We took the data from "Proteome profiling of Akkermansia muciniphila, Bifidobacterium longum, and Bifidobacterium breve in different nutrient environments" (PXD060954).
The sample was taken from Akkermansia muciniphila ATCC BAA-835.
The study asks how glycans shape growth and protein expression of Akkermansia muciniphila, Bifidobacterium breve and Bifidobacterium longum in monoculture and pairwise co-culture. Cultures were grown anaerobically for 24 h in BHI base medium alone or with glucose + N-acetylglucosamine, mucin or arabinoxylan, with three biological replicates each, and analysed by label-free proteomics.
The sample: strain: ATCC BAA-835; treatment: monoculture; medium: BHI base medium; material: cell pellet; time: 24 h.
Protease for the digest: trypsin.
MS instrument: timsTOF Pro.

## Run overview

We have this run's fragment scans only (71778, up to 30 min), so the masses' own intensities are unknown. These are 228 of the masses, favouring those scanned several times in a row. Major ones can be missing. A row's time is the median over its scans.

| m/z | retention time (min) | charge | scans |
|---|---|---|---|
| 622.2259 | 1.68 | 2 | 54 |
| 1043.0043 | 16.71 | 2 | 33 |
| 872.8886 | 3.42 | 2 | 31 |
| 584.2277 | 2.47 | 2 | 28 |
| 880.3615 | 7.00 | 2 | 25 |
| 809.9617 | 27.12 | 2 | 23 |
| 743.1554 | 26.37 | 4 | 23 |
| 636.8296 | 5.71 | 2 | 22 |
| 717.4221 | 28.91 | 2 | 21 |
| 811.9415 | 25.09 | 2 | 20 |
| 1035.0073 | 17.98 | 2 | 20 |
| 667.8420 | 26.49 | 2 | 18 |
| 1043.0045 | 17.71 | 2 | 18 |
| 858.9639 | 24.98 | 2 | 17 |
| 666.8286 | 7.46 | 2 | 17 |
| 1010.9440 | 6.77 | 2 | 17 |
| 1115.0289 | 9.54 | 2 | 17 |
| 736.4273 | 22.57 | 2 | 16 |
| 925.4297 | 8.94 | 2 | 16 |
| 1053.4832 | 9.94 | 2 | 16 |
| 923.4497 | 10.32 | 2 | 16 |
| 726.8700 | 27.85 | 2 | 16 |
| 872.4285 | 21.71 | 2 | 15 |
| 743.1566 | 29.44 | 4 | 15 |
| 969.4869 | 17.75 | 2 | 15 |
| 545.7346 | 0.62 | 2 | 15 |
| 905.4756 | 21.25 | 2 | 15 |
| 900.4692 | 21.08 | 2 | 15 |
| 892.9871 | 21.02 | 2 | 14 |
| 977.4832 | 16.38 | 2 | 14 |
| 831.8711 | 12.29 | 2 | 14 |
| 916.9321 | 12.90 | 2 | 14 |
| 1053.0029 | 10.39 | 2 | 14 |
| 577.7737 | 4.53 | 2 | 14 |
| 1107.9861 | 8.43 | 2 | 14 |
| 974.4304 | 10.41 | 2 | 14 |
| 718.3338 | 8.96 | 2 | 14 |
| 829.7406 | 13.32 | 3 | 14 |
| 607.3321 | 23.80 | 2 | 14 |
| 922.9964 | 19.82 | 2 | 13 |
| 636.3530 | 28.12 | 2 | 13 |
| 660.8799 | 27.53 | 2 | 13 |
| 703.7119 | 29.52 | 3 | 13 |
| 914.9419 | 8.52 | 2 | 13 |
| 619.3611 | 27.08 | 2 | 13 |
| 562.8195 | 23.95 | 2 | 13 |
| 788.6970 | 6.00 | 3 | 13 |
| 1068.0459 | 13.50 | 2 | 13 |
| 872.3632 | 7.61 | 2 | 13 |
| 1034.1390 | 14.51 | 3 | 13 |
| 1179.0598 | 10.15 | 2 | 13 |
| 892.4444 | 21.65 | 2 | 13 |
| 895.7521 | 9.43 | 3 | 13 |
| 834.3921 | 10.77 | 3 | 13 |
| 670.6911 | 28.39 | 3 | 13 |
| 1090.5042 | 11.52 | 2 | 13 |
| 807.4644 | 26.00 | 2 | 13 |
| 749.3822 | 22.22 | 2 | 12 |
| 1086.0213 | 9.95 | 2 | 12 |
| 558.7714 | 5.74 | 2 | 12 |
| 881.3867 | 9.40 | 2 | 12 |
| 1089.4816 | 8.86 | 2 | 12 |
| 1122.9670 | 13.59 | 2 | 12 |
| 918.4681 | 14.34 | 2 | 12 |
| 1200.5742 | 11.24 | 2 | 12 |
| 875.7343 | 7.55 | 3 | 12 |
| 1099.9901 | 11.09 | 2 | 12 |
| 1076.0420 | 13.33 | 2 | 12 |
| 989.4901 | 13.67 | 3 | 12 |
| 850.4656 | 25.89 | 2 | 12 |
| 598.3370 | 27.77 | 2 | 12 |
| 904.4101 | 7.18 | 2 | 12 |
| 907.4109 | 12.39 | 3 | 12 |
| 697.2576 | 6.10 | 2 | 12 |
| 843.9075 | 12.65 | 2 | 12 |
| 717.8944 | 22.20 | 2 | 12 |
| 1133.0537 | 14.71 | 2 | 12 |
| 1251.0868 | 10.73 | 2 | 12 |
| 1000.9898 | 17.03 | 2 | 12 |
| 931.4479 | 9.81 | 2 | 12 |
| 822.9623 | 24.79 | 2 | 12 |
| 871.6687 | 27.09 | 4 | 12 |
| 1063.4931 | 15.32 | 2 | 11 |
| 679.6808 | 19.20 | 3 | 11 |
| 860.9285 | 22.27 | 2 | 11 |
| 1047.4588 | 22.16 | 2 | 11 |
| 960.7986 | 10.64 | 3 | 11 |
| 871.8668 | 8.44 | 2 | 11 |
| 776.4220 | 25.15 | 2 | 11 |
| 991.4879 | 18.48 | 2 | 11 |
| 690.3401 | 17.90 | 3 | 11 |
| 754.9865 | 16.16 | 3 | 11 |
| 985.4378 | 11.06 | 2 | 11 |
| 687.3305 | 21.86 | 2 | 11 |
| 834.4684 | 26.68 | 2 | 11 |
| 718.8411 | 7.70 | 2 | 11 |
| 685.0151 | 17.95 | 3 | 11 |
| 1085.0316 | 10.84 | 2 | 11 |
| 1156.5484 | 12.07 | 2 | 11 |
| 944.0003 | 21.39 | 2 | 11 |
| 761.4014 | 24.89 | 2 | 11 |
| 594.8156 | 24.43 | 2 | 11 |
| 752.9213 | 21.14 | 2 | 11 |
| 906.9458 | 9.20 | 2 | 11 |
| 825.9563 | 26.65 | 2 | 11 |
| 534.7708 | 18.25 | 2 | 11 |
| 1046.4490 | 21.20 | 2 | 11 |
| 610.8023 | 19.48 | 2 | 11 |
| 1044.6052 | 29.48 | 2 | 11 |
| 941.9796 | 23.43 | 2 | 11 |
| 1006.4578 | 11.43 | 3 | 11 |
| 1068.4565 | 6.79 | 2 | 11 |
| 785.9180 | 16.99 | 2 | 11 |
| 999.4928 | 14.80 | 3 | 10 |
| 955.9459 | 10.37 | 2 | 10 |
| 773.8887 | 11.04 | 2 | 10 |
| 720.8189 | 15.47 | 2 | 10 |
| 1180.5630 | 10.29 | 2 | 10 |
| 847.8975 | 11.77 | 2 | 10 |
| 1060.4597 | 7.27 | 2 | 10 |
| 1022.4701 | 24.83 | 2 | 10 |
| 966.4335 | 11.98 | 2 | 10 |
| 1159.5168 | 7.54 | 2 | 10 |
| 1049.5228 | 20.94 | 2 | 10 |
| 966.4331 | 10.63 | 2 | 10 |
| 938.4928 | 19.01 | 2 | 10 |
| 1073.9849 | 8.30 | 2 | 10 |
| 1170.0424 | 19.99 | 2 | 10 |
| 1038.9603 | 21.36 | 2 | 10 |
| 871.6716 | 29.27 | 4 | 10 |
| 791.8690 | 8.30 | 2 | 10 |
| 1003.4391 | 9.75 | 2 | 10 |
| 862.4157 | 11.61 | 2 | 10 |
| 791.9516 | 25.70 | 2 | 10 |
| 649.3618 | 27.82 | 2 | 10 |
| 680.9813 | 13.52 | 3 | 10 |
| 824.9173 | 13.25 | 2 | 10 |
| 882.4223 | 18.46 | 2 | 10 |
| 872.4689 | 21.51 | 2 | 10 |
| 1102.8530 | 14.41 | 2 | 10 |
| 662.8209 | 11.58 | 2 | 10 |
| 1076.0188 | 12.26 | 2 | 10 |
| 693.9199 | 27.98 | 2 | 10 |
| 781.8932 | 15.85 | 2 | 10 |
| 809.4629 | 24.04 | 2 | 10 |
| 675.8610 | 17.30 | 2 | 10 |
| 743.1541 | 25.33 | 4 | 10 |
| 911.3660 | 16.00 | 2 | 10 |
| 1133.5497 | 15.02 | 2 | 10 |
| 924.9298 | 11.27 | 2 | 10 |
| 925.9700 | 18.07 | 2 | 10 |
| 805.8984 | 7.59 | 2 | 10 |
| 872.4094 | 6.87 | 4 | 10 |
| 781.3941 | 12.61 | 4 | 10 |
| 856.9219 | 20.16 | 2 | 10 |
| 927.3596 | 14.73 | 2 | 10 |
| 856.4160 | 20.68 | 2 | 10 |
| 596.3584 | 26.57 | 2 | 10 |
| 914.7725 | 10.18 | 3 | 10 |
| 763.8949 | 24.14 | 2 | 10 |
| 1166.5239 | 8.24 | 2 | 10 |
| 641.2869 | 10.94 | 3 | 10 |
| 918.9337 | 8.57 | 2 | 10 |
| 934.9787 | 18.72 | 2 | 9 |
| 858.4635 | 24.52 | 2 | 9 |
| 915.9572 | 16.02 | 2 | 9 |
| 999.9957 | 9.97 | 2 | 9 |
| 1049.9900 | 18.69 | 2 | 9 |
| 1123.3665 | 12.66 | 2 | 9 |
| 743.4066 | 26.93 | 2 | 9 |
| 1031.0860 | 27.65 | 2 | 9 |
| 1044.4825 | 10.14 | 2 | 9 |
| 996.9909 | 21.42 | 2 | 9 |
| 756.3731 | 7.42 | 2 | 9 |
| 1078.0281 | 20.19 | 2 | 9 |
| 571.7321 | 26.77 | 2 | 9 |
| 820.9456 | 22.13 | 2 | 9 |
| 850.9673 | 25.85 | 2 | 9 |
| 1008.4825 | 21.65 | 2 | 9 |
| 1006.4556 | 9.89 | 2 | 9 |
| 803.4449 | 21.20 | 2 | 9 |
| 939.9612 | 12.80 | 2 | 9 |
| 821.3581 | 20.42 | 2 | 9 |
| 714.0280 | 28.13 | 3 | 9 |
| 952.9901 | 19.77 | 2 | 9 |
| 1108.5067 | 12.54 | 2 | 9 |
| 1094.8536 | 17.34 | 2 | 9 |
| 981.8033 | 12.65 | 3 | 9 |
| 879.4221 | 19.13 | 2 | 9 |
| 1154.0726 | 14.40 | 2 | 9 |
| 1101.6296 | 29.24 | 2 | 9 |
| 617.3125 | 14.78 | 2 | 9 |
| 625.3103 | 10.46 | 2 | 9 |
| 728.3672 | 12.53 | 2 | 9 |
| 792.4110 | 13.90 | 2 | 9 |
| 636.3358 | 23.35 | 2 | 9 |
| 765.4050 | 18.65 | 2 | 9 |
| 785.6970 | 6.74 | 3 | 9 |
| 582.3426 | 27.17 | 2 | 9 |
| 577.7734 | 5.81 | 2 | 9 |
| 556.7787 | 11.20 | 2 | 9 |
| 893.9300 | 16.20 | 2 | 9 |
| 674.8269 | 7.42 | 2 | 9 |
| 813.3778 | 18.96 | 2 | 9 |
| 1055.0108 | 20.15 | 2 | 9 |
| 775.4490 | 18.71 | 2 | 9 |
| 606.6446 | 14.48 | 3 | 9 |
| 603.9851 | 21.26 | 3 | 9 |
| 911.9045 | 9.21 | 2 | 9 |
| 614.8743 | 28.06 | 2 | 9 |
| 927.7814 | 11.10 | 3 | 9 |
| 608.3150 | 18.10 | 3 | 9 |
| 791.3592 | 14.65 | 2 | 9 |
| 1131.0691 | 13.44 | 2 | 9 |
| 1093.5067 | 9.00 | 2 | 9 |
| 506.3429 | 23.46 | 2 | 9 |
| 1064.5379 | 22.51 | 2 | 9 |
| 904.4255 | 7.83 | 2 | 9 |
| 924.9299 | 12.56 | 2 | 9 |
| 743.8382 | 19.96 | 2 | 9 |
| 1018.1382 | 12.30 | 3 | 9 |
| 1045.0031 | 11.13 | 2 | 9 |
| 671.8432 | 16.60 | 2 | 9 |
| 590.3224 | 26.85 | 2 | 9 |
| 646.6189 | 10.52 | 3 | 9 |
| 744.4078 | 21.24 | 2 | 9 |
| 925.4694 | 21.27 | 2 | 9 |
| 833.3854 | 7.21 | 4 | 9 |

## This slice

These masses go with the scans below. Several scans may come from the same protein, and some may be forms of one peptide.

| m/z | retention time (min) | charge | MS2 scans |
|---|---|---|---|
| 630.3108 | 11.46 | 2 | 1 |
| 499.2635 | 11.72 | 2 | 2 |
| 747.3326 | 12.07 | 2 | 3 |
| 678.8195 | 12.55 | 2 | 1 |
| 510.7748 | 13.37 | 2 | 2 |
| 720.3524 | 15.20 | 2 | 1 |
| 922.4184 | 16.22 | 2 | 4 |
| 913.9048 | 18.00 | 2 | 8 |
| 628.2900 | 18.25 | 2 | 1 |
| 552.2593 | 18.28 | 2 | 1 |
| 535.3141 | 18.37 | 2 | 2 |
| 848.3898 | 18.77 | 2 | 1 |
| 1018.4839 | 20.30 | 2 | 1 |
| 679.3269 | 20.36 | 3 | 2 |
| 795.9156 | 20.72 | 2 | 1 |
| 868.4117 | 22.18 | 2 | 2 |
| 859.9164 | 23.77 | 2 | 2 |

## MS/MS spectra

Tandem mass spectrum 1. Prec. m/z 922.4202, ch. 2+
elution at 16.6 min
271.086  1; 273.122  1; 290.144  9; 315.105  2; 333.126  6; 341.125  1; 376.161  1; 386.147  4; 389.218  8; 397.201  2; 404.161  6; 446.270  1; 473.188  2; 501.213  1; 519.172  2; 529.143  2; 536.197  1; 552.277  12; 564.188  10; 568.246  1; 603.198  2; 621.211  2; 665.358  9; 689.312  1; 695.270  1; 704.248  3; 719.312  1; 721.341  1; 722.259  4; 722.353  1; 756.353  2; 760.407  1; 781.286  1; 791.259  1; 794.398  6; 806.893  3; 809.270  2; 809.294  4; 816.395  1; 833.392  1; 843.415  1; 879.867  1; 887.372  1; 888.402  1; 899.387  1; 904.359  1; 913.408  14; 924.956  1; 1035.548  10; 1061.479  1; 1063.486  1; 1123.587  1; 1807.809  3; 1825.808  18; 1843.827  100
Ranked matches:
1. C(cam)ATAC(cam)GTSLQELYVDR [0.99]
Fragment ions: y2-NH3 (273.122), y2 (290.144), b3 (333.126), b4-H2O (386.147), y3 (389.218), b4 (404.161), a5 (536.197), y4 (552.277), b5 (564.188), b6-H2O (603.198), b6 (621.211), y5 (665.358), b7-H2O (704.248), b7 (722.259), y13^2+ (756.353), y6 (794.398), y14^2+ (806.893), b8 (809.294), y15-H2O^2+ (833.392), b9-H2O (904.359), parent-H2O^2+ (913.408), y8 (1035.548), parent (1843.827)

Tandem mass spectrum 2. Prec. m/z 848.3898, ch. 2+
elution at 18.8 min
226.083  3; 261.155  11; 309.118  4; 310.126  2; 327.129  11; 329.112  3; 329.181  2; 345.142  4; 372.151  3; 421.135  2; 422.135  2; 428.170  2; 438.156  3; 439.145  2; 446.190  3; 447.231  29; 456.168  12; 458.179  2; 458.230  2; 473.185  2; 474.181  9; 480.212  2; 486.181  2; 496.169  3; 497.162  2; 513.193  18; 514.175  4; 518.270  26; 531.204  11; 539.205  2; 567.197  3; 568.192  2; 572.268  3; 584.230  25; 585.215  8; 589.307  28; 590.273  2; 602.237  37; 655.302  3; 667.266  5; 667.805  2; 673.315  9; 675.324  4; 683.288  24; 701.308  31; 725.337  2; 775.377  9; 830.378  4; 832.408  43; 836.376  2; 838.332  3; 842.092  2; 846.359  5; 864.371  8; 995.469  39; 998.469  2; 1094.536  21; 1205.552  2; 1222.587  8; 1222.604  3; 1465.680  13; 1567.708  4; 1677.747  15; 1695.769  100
Ranked matches:
1. ETNEGAVYGWAAWNK [0.99]
Fragment ions: y2 (261.155), b3-H2O (327.129), b3 (345.142), internal NEGA (372.151), a4 (446.190), y3 (447.231), b4-H2O (456.168), b4 (474.181), b5-H2O (513.193), b5-NH3 (514.175), y4 (518.270), b5 (531.204), b6-H2O (584.230), b6-NH3 (585.215), y5 (589.307), b6 (602.237), y12-NH3^2+ (667.805), a7 (673.315), b7 (701.308), y6 (775.377), y7 (832.408), a8 (836.376), b8-H2O (846.359), b8 (864.371), y8 (995.469), y9 (1094.536), y11 (1222.604), y13 (1465.680), parent (1695.769)

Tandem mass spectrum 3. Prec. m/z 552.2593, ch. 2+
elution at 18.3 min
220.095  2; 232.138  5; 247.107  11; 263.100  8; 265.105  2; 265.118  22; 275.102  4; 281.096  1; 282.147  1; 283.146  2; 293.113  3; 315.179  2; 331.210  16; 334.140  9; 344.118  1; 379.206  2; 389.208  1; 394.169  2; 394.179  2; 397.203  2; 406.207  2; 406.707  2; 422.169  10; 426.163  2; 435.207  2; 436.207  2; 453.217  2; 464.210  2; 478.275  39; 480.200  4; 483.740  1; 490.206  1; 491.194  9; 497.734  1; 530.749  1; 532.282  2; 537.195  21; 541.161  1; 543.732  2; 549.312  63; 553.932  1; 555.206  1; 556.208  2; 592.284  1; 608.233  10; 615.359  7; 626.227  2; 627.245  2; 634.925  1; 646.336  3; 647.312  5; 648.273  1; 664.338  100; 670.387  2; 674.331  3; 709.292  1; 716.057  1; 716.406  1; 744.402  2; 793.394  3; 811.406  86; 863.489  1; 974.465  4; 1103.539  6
Ranked matches:
1. EYFDAFVGR [0.99]
Fragment ions: y2 (232.138), internal FD (263.100), a2 (265.118), b2-H2O (275.102), b2 (293.113), y3 (331.210), internal FDA (334.140), y7-H2O^2+ (397.203), y7^2+ (406.207), y7^2+ 13C (406.707), b3-H2O (422.169), internal YFD (426.163), y4 (478.275), y5-NH3 (532.282), b4-H2O (537.195), y5 (549.312), b4 (555.206), b5-H2O (608.233), y6-NH3 (647.312), y6 (664.338), y7-H2O (793.394), y7 (811.406), y8 (974.465)

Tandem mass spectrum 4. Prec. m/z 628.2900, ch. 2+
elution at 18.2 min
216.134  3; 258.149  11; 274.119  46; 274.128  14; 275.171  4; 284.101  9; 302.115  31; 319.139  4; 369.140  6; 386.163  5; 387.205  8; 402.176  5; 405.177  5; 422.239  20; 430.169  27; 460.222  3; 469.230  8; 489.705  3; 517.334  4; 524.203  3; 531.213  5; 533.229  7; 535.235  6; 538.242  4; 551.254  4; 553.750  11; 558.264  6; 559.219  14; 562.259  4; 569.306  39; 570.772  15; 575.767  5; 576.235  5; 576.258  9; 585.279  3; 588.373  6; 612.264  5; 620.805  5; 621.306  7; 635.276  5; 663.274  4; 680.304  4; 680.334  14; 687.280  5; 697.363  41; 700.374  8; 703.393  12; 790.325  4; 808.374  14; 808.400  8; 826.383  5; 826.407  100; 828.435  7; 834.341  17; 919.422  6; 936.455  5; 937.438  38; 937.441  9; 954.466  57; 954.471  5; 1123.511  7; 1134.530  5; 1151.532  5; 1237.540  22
Ranked matches:
1. DWQEQFFQK [0.99]
Fragment ions: y2-NH3 (258.149), a2 (274.119), y2 (275.171), b2-H2O (284.101), b2 (302.115), internal QEQ (386.163), a3 (402.176), internal EQF (405.177), y3 (422.239), b3 (430.169), y7-NH3^2+ (469.230), b4 (559.219), y8-NH3^2+ (562.259), y4 (569.306), y8^2+ (570.772), y5-NH3 (680.334), b5 (687.280), y5 (697.363), y6-H2O (808.400), y6 (826.407), b6 (834.341), y7-H2O (936.455), y7-NH3 (937.441), y7 (954.466), y8-NH3 (1123.511)

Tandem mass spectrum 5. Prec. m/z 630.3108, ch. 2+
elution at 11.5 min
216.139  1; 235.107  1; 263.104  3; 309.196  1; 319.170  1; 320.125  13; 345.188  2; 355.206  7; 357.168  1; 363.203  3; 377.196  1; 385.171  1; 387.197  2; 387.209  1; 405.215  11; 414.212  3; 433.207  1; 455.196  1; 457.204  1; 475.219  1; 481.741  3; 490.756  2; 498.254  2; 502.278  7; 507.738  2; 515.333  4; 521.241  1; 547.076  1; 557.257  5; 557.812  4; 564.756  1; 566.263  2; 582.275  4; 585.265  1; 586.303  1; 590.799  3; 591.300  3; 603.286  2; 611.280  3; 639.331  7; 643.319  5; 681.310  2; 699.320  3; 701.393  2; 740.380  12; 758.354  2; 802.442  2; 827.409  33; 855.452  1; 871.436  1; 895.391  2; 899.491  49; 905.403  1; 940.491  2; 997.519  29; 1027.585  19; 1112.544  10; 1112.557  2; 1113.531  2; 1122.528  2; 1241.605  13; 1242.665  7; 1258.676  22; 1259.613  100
Ranked matches:
1. FDGISTHFHAK [0.99]
Fragment ions: a2 (235.107), b2 (263.104), b3 (320.125), y3 (355.206), a4 (405.215), y7^2+ (414.212), b4 (433.207), y9-NH3^2+ (490.756), y4 (502.278), b10^2+ (557.257), b6-H2O (603.286), y5 (639.331), y6 (740.380), b7 (758.354), y7 (827.409), b8 (905.403), y8 (940.491), y9 (997.519), y10 (1112.544), b10 (1113.531), parent (1259.613)

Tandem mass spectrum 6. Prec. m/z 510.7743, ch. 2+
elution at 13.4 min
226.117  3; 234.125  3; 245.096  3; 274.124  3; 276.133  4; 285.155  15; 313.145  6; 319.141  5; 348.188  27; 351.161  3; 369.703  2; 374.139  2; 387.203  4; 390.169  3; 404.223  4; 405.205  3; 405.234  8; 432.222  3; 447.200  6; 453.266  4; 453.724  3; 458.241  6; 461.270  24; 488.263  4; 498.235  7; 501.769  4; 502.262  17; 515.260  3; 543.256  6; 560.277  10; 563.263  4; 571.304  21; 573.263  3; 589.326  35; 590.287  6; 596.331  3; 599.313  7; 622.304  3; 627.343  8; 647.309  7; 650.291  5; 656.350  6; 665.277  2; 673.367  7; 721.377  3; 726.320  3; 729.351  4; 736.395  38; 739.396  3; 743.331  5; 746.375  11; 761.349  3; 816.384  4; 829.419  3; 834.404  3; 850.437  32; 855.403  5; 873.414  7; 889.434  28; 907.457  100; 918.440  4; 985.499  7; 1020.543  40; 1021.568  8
Ranked matches:
1. IGNFQLSNK [0.99]
Fragment ions: internal FQ (276.133), b3 (285.155), y3 (348.188), b4 (432.222), internal GNFQ (447.200), y4 (461.270), parent-H2O^2+ (501.769), parent-NH3^2+ (502.262), b5-NH3 (543.256), b5 (560.277), y5 (589.326), b6 (673.367), y6 (736.395), y7 (850.437), y8 (907.457), parent (1020.543)

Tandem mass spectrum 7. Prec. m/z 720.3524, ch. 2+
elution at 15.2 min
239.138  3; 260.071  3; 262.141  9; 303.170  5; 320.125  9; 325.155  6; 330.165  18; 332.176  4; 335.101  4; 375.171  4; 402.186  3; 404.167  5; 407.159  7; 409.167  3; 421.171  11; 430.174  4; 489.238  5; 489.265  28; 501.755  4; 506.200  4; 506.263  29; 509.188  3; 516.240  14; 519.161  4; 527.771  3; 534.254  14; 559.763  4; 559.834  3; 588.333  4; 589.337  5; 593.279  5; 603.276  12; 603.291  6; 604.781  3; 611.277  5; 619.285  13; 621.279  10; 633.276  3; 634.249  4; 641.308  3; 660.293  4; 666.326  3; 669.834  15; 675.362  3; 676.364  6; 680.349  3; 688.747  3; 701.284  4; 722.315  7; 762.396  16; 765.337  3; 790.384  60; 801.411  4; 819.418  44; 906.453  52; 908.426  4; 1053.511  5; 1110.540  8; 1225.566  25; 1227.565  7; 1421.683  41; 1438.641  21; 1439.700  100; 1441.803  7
Ranked matches:
1. TLDGFSGSSVNIDK [0.99]
Fragment ions: y2 (262.141), internal DGF (320.125), b3 (330.165), y4 (489.265), b5-H2O (516.240), b5 (534.254), y5 (588.333), b6-H2O (603.276), y12-NH3^2+ (604.781), b6 (621.279), b7-H2O (660.293), y13^2+ (669.834), y6 (675.362), y7 (762.396), b8 (765.337), y8-H2O (801.411), y8 (819.418), y9 (906.453), y10 (1053.511), y11 (1110.540), y12 (1225.566), parent (1439.700)

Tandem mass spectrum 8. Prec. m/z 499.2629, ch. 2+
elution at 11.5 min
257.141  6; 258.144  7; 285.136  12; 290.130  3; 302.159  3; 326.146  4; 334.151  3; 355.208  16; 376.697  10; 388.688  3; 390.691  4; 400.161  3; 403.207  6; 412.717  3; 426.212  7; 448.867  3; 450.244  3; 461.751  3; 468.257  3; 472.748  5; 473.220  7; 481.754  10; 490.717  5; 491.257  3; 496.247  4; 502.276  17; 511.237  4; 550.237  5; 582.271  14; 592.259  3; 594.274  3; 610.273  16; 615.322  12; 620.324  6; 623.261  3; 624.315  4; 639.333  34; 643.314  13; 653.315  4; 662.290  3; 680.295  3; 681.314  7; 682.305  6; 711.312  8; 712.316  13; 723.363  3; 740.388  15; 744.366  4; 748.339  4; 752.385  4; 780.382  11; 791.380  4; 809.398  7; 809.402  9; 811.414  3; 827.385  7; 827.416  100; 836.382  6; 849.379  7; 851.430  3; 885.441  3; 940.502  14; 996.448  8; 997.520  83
Against scan 5, this peptide measures about 262.10 Da lighter. Shared peaks include scan 5's y3, y4, y5, y6, y7 and y8. Shifted by that mass, divided by the ion's charge: scan 5's b7 to 496.247 (b5 here), b8 to 643.314 (b6 here), b10 to 851.430 (b8 here), b10^2+ to 426.212 (b8^2+ here).
Ranked matches:
1. GISTHFHAK [0.99]
Fragment ions: internal HF-CO (257.141), b3 (258.144), internal HF (285.136), internal STH (326.146), y3 (355.208), b7^2+ (390.691), b8^2+ (426.212), y8-H2O^2+ (461.751), a5 (468.257), b5 (496.247), y4 (502.276), a6 (615.322), y5 (639.333), b6 (643.314), y6-NH3 (723.363), y6 (740.388), a7 (752.385), b7 (780.382), y7-H2O (809.402), y7 (827.416), b8 (851.430), y8 (940.502), parent (997.520)

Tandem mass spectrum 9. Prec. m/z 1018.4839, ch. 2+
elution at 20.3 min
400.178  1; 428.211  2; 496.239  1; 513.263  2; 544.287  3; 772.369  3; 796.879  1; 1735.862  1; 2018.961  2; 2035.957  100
Ranked matches:
1. NADVLDDVHWVGGNPWNK [0.90]
Fragment ions: b4 (400.178), b5-NH3 (496.239), b5 (513.263), y4 (544.287), y7 (772.369), y15 (1735.862), parent (2035.957)

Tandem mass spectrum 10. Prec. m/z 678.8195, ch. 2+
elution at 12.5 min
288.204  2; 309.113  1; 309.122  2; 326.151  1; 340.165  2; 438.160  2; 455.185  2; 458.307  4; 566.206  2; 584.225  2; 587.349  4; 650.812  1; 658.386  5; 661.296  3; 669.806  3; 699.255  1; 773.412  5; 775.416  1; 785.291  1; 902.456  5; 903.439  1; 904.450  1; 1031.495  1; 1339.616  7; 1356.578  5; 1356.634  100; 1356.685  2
Ranked matches:
1. GPGNEEDAEGIIR [0.99]
Fragment ions: y2 (288.204), b4-NH3 (309.122), b5-NH3 (438.160), b5 (455.185), y4 (458.307), b6 (584.225), y5 (587.349), y6 (658.386), b7 (699.255), y7 (773.412), y8 (902.456), y9 (1031.495), parent (1356.634)

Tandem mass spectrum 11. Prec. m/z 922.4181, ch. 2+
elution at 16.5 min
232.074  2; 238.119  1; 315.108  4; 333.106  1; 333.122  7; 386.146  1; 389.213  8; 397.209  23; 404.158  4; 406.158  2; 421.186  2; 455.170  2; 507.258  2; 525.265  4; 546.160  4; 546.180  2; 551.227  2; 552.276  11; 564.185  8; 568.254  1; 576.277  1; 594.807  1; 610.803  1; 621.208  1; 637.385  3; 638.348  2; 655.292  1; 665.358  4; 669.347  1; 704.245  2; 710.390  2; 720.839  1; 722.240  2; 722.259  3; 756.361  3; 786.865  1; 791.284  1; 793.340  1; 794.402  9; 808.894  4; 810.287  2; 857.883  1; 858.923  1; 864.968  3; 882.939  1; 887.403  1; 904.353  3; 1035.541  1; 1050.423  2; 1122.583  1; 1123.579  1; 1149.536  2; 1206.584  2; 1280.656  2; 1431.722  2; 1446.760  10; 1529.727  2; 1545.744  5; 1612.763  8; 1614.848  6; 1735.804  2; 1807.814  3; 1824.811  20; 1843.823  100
The same precursor as scan 1 and at about the same time. The peaks in common include that scan's b6, b7, y3, y4, y5, y6, y8 and y13^2+.
Ranked matches:
1. C(cam)ATAC(cam)GTSLQELYVDR [0.99]
Fragment ions: b2 (232.074), b3-H2O (315.108), b3 (333.122), b4-H2O (386.146), y3 (389.213), b4 (404.158), b5-H2O (546.180), y4 (552.276), b5 (564.185), b6 (621.208), y5 (665.358), b7-H2O (704.245), y12^2+ (720.839), b7 (722.259), y13^2+ (756.361), b8-H2O (791.284), y6 (794.402), b9-H2O (904.353), y8 (1035.541), b10 (1050.423), y9 (1122.583), y9 13C (1123.579), y10-NH3 (1206.584), y11 (1280.656), y14 (1612.763), parent (1843.823)

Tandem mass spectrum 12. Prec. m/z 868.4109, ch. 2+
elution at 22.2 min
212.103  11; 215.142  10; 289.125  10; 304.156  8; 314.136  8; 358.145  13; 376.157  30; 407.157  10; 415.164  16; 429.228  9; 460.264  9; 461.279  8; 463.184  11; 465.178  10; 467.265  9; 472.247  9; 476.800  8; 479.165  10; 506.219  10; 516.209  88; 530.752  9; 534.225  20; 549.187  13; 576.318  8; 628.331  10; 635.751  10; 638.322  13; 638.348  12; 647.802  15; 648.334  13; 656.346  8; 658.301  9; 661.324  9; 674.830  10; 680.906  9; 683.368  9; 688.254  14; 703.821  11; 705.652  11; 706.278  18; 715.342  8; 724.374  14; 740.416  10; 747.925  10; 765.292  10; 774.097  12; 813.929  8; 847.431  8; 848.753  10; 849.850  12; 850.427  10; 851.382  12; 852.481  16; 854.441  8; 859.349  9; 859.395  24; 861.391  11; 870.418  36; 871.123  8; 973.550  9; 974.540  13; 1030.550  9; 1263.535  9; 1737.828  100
Ranked matches: not identified

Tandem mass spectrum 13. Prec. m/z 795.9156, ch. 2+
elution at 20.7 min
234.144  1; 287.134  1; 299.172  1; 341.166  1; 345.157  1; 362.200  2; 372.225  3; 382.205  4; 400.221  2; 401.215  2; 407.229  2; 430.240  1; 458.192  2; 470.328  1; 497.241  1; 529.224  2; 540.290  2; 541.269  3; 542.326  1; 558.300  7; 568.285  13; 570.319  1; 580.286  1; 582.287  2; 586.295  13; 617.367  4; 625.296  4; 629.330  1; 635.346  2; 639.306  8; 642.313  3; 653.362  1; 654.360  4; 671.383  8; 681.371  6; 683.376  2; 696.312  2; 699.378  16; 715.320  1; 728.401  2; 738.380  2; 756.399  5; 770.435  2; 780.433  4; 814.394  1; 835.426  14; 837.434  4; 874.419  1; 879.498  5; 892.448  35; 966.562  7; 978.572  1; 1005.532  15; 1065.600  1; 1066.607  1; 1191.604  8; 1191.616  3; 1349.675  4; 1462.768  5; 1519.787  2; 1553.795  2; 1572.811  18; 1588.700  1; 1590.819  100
Ranked matches:
1. AGIGTWLGPVGGYGASK [0.99]
Fragment ions: y2 (234.144), b4 (299.172), internal GTW (345.157), y4 (362.200), a5 (372.225), b5-H2O (382.205), b5 (400.221), internal TWL (401.215), a6 (558.300), b6-H2O (568.285), y6 (582.287), b6 (586.295), y7 (639.306), a7 (671.383), b7-H2O (681.371), b7 (699.378), a8 (728.401), y8 (738.380), b8 (756.399), y9 (835.426), y10 (892.448), y11 (1005.532), y12 (1191.616), y14 (1349.675), y15 (1462.768), y16 (1519.787), parent (1590.819)
Another precursor seems to contribute: YFSNLPVQGDPLLK, charge 2, m/z 795.93; its peaks: y4 (470.328), b5 (625.296), y7 (770.435), y9 (966.562)

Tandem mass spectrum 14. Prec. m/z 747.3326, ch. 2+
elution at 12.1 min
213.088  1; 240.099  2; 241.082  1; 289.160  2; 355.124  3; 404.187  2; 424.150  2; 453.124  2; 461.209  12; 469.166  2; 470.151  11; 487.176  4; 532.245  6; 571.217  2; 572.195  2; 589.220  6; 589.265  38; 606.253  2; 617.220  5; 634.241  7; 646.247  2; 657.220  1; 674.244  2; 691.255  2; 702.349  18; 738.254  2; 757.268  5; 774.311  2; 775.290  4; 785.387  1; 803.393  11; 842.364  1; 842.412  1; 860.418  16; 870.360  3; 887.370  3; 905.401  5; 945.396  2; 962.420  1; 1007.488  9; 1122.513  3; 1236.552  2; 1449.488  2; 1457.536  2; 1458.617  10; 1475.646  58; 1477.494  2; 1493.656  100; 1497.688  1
Ranked matches:
1. QENDFGTIGAGDNR [0.99]
Fragment ions: b2-H2O (240.099), b2-NH3 (241.082), y2 (289.160), b3-NH3 (355.124), y3 (404.187), y4 (461.209), b4-H2O (469.166), b4-NH3 (470.151), b4 (487.176), y5 (532.245), y6 (589.265), a5 (606.253), b5-NH3 (617.220), b5 (634.241), b6-NH3 (674.244), y7 (702.349), b7-NH3 (775.290), y8-H2O (785.387), y8 (803.393), y9-H2O (842.412), y9 (860.418), b8 (905.401), b9-NH3 (945.396), b9 (962.420), y10 (1007.488), y11 (1122.513), y12 (1236.552), parent (1493.656)

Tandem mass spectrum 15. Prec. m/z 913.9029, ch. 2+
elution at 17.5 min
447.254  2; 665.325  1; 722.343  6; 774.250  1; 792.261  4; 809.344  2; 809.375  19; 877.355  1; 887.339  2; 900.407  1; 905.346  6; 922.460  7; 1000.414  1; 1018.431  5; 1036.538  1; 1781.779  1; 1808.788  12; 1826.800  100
Ranked matches:
1. C(pyrocam)ATAC(cam)GTSLQELYVDR [0.35]
Fragment ions: b8-H2O (774.250), b8 (792.261), a9 (877.355), b9-H2O (887.339), b9 (905.346), y7 (922.460), parent (1826.800)

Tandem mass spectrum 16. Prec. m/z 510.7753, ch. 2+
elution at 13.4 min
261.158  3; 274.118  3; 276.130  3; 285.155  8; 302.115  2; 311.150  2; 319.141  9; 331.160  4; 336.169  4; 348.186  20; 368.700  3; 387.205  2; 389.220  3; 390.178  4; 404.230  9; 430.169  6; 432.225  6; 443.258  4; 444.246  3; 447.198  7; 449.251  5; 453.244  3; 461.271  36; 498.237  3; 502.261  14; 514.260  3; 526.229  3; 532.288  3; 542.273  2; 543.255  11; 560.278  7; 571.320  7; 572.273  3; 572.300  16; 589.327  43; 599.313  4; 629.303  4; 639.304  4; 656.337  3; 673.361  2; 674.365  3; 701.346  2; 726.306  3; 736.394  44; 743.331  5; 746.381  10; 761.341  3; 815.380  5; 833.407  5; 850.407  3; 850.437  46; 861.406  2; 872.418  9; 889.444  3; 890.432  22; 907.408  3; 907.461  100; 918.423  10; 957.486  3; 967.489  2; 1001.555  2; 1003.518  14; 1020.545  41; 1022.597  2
Same precursor as scan 6 and at about the same time. Recurring here: scan 6's b5, b6, y3, y4, y5, y6, y7 and y8.
Ranked matches:
1. IGNFQLSNK [0.99]
Fragment ions: y2 (261.158), b3 (285.155), internal GNF (319.141), y3-NH3 (331.160), y3 (348.186), y6^2+ (368.700), internal FQL (389.220), internal NFQ (390.178), a4 (404.230), b4 (432.225), y4-H2O (443.258), y4-NH3 (444.246), internal GNFQ (447.198), y4 (461.271), parent-NH3^2+ (502.261), a5 (532.288), b5-H2O (542.273), b5-NH3 (543.255), b5 (560.278), y5-H2O (571.320), y5-NH3 (572.300), y5 (589.327), b6-NH3 (656.337), b6 (673.361), y6 (736.394), y7-NH3 (833.407), y7 (850.437), y8-H2O (889.444), y8-NH3 (890.432), y8 (907.461), parent (1020.545)

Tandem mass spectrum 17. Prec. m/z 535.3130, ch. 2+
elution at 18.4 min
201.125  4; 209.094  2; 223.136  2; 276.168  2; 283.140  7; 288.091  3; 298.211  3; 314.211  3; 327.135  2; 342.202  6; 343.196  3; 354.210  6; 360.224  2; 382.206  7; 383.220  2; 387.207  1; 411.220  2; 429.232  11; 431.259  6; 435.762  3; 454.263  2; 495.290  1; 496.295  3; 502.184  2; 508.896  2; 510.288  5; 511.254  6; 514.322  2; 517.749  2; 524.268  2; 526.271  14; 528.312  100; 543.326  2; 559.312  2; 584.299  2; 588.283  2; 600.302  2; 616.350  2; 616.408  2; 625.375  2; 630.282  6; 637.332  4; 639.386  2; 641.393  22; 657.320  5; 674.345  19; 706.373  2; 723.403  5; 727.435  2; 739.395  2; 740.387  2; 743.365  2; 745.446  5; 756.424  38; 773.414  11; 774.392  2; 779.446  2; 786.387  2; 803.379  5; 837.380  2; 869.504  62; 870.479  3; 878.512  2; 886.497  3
Ranked matches:
1. SILDIPANVK [0.99]
Fragment ions: b2 (201.125), internal PAN (283.140), b3 (314.211), internal ILD (342.202), y3-NH3 (343.196), y3 (360.224), internal PANV (382.206), b4-H2O (411.220), b4 (429.232), y4 (431.259), y5 (528.312), y6 (641.393), y7-NH3 (739.395), y7 (756.424), y8 (869.504)

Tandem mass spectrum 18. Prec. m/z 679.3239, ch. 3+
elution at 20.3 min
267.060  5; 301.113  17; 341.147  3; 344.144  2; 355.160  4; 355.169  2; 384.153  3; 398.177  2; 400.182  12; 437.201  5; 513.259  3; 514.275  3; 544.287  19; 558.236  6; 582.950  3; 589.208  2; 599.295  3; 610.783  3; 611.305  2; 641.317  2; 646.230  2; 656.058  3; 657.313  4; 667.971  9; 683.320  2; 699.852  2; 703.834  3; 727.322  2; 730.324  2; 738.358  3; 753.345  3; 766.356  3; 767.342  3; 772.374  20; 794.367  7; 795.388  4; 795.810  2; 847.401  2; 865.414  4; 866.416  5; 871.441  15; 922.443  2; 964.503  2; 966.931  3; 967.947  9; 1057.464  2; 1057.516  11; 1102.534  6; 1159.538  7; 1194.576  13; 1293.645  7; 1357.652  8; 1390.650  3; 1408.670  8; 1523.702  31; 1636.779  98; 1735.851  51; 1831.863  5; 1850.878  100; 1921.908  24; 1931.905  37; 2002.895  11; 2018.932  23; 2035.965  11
The same neutral mass as scan 9, at another charge and at about the same time. The peaks in common include scan 9's b4, b5, y4, y7 and y15.
Ranked matches:
1. NADVLDDVHWVGGNPWNK [0.99]
Fragment ions: b3 (301.113), internal LDD (344.144), b4 (400.182), b5 (513.259), y4 (544.287), y13-H2O^2+ (753.345), y7 (772.374), y8 (871.441), y9 (1057.516), y10 (1194.576), y11 (1293.645), y12-H2O (1390.650), y12 (1408.670), y13 (1523.702), y14 (1636.779), y15 (1735.851), y16 (1850.878), y17 (1921.908), parent (2035.965)

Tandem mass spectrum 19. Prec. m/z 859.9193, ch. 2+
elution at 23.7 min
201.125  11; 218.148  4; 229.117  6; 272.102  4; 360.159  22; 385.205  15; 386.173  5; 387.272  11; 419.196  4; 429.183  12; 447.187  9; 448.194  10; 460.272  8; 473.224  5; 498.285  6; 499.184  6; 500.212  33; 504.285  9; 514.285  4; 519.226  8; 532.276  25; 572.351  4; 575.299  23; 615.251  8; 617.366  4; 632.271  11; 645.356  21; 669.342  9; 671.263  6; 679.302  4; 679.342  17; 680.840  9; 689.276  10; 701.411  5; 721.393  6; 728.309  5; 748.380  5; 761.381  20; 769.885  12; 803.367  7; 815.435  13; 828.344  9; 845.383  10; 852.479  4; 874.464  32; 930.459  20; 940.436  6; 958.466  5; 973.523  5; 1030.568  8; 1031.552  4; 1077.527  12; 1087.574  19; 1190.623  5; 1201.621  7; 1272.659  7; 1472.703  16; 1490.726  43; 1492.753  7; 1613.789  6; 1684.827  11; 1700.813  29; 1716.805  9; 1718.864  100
Ranked matches:
1. DLMSANGGVLWDELAK [0.99]
Fragment ions: a2 (201.125), y2 (218.148), b2 (229.117), b3 (360.159), a4 (419.196), b4-H2O (429.183), b4 (447.187), y4 (460.272), b5-H2O (500.212), y5 (575.299), b6-NH3 (615.251), b6 (632.271), b8-H2O (728.309), y6 (761.381), b9-NH3 (828.344), b9 (845.383), y7 (874.464), b10 (958.466), y8 (973.523), y9 (1030.568), y10 (1087.574), y11 (1201.621), y12 (1272.659), y14-H2O (1472.703), y14 (1490.726)

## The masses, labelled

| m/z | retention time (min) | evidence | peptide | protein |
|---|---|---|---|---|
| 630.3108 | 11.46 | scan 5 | FDGISTHFHAK | Enterotoxin (B2UMB0) |
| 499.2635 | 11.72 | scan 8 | GISTHFHAK | Enterotoxin (B2UMB0) |
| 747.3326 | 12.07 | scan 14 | QENDFGTIGAGDNR | Enterotoxin (B2UMB0) |
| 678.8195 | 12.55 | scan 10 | GPGNEEDAEGIIR | Enterotoxin (B2UMB0) |
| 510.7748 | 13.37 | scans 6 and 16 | IGNFQLSNK | Enterotoxin (B2UMB0) |
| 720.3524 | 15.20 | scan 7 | TLDGFSGSSVNIDK | Enterotoxin (B2UMB0) |
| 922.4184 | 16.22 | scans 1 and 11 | C(cam)ATAC(cam)GTSLQELYVDR | Enterotoxin (B2UMB0) |
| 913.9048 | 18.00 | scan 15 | C(pyrocam)ATAC(cam)GTSLQELYVDR (only a guess) | Enterotoxin (B2UMB0), if the peptide is right |
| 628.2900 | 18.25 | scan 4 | DWQEQFFQK | Enterotoxin (B2UMB0) |
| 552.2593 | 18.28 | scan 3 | EYFDAFVGR | Enterotoxin (B2UMB0) |
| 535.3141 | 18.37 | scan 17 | SILDIPANVK | Enterotoxin (B2UMB0) |
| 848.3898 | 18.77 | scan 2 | ETNEGAVYGWAAWNK | Enterotoxin (B2UMB0) |
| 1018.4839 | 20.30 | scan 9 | NADVLDDVHWVGGNPWNK | Enterotoxin (B2UMB0) |
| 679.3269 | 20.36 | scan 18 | NADVLDDVHWVGGNPWNK | Enterotoxin (B2UMB0) |
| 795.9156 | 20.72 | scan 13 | AGIGTWLGPVGGYGASK | Enterotoxin (B2UMB0) |
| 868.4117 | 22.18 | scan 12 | unknown | - |
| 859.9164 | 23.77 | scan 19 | DLMSANGGVLWDELAK | Enterotoxin (B2UMB0) |

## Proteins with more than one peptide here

- Scans 1, 2, 3, 4, 5, 6, 7, 8, 9, 10, 11, 13, 14, 16, 17, 18 and 19: 14 peptides of Enterotoxin (Amuc_0216, B2UMB0). These scans cover residues 452-460, 503-519, 535-552, 567-590, 626-639, 695-726, 734-766, 789-798 and 812-825 of its 845 residues. Scan 15 may belong here too.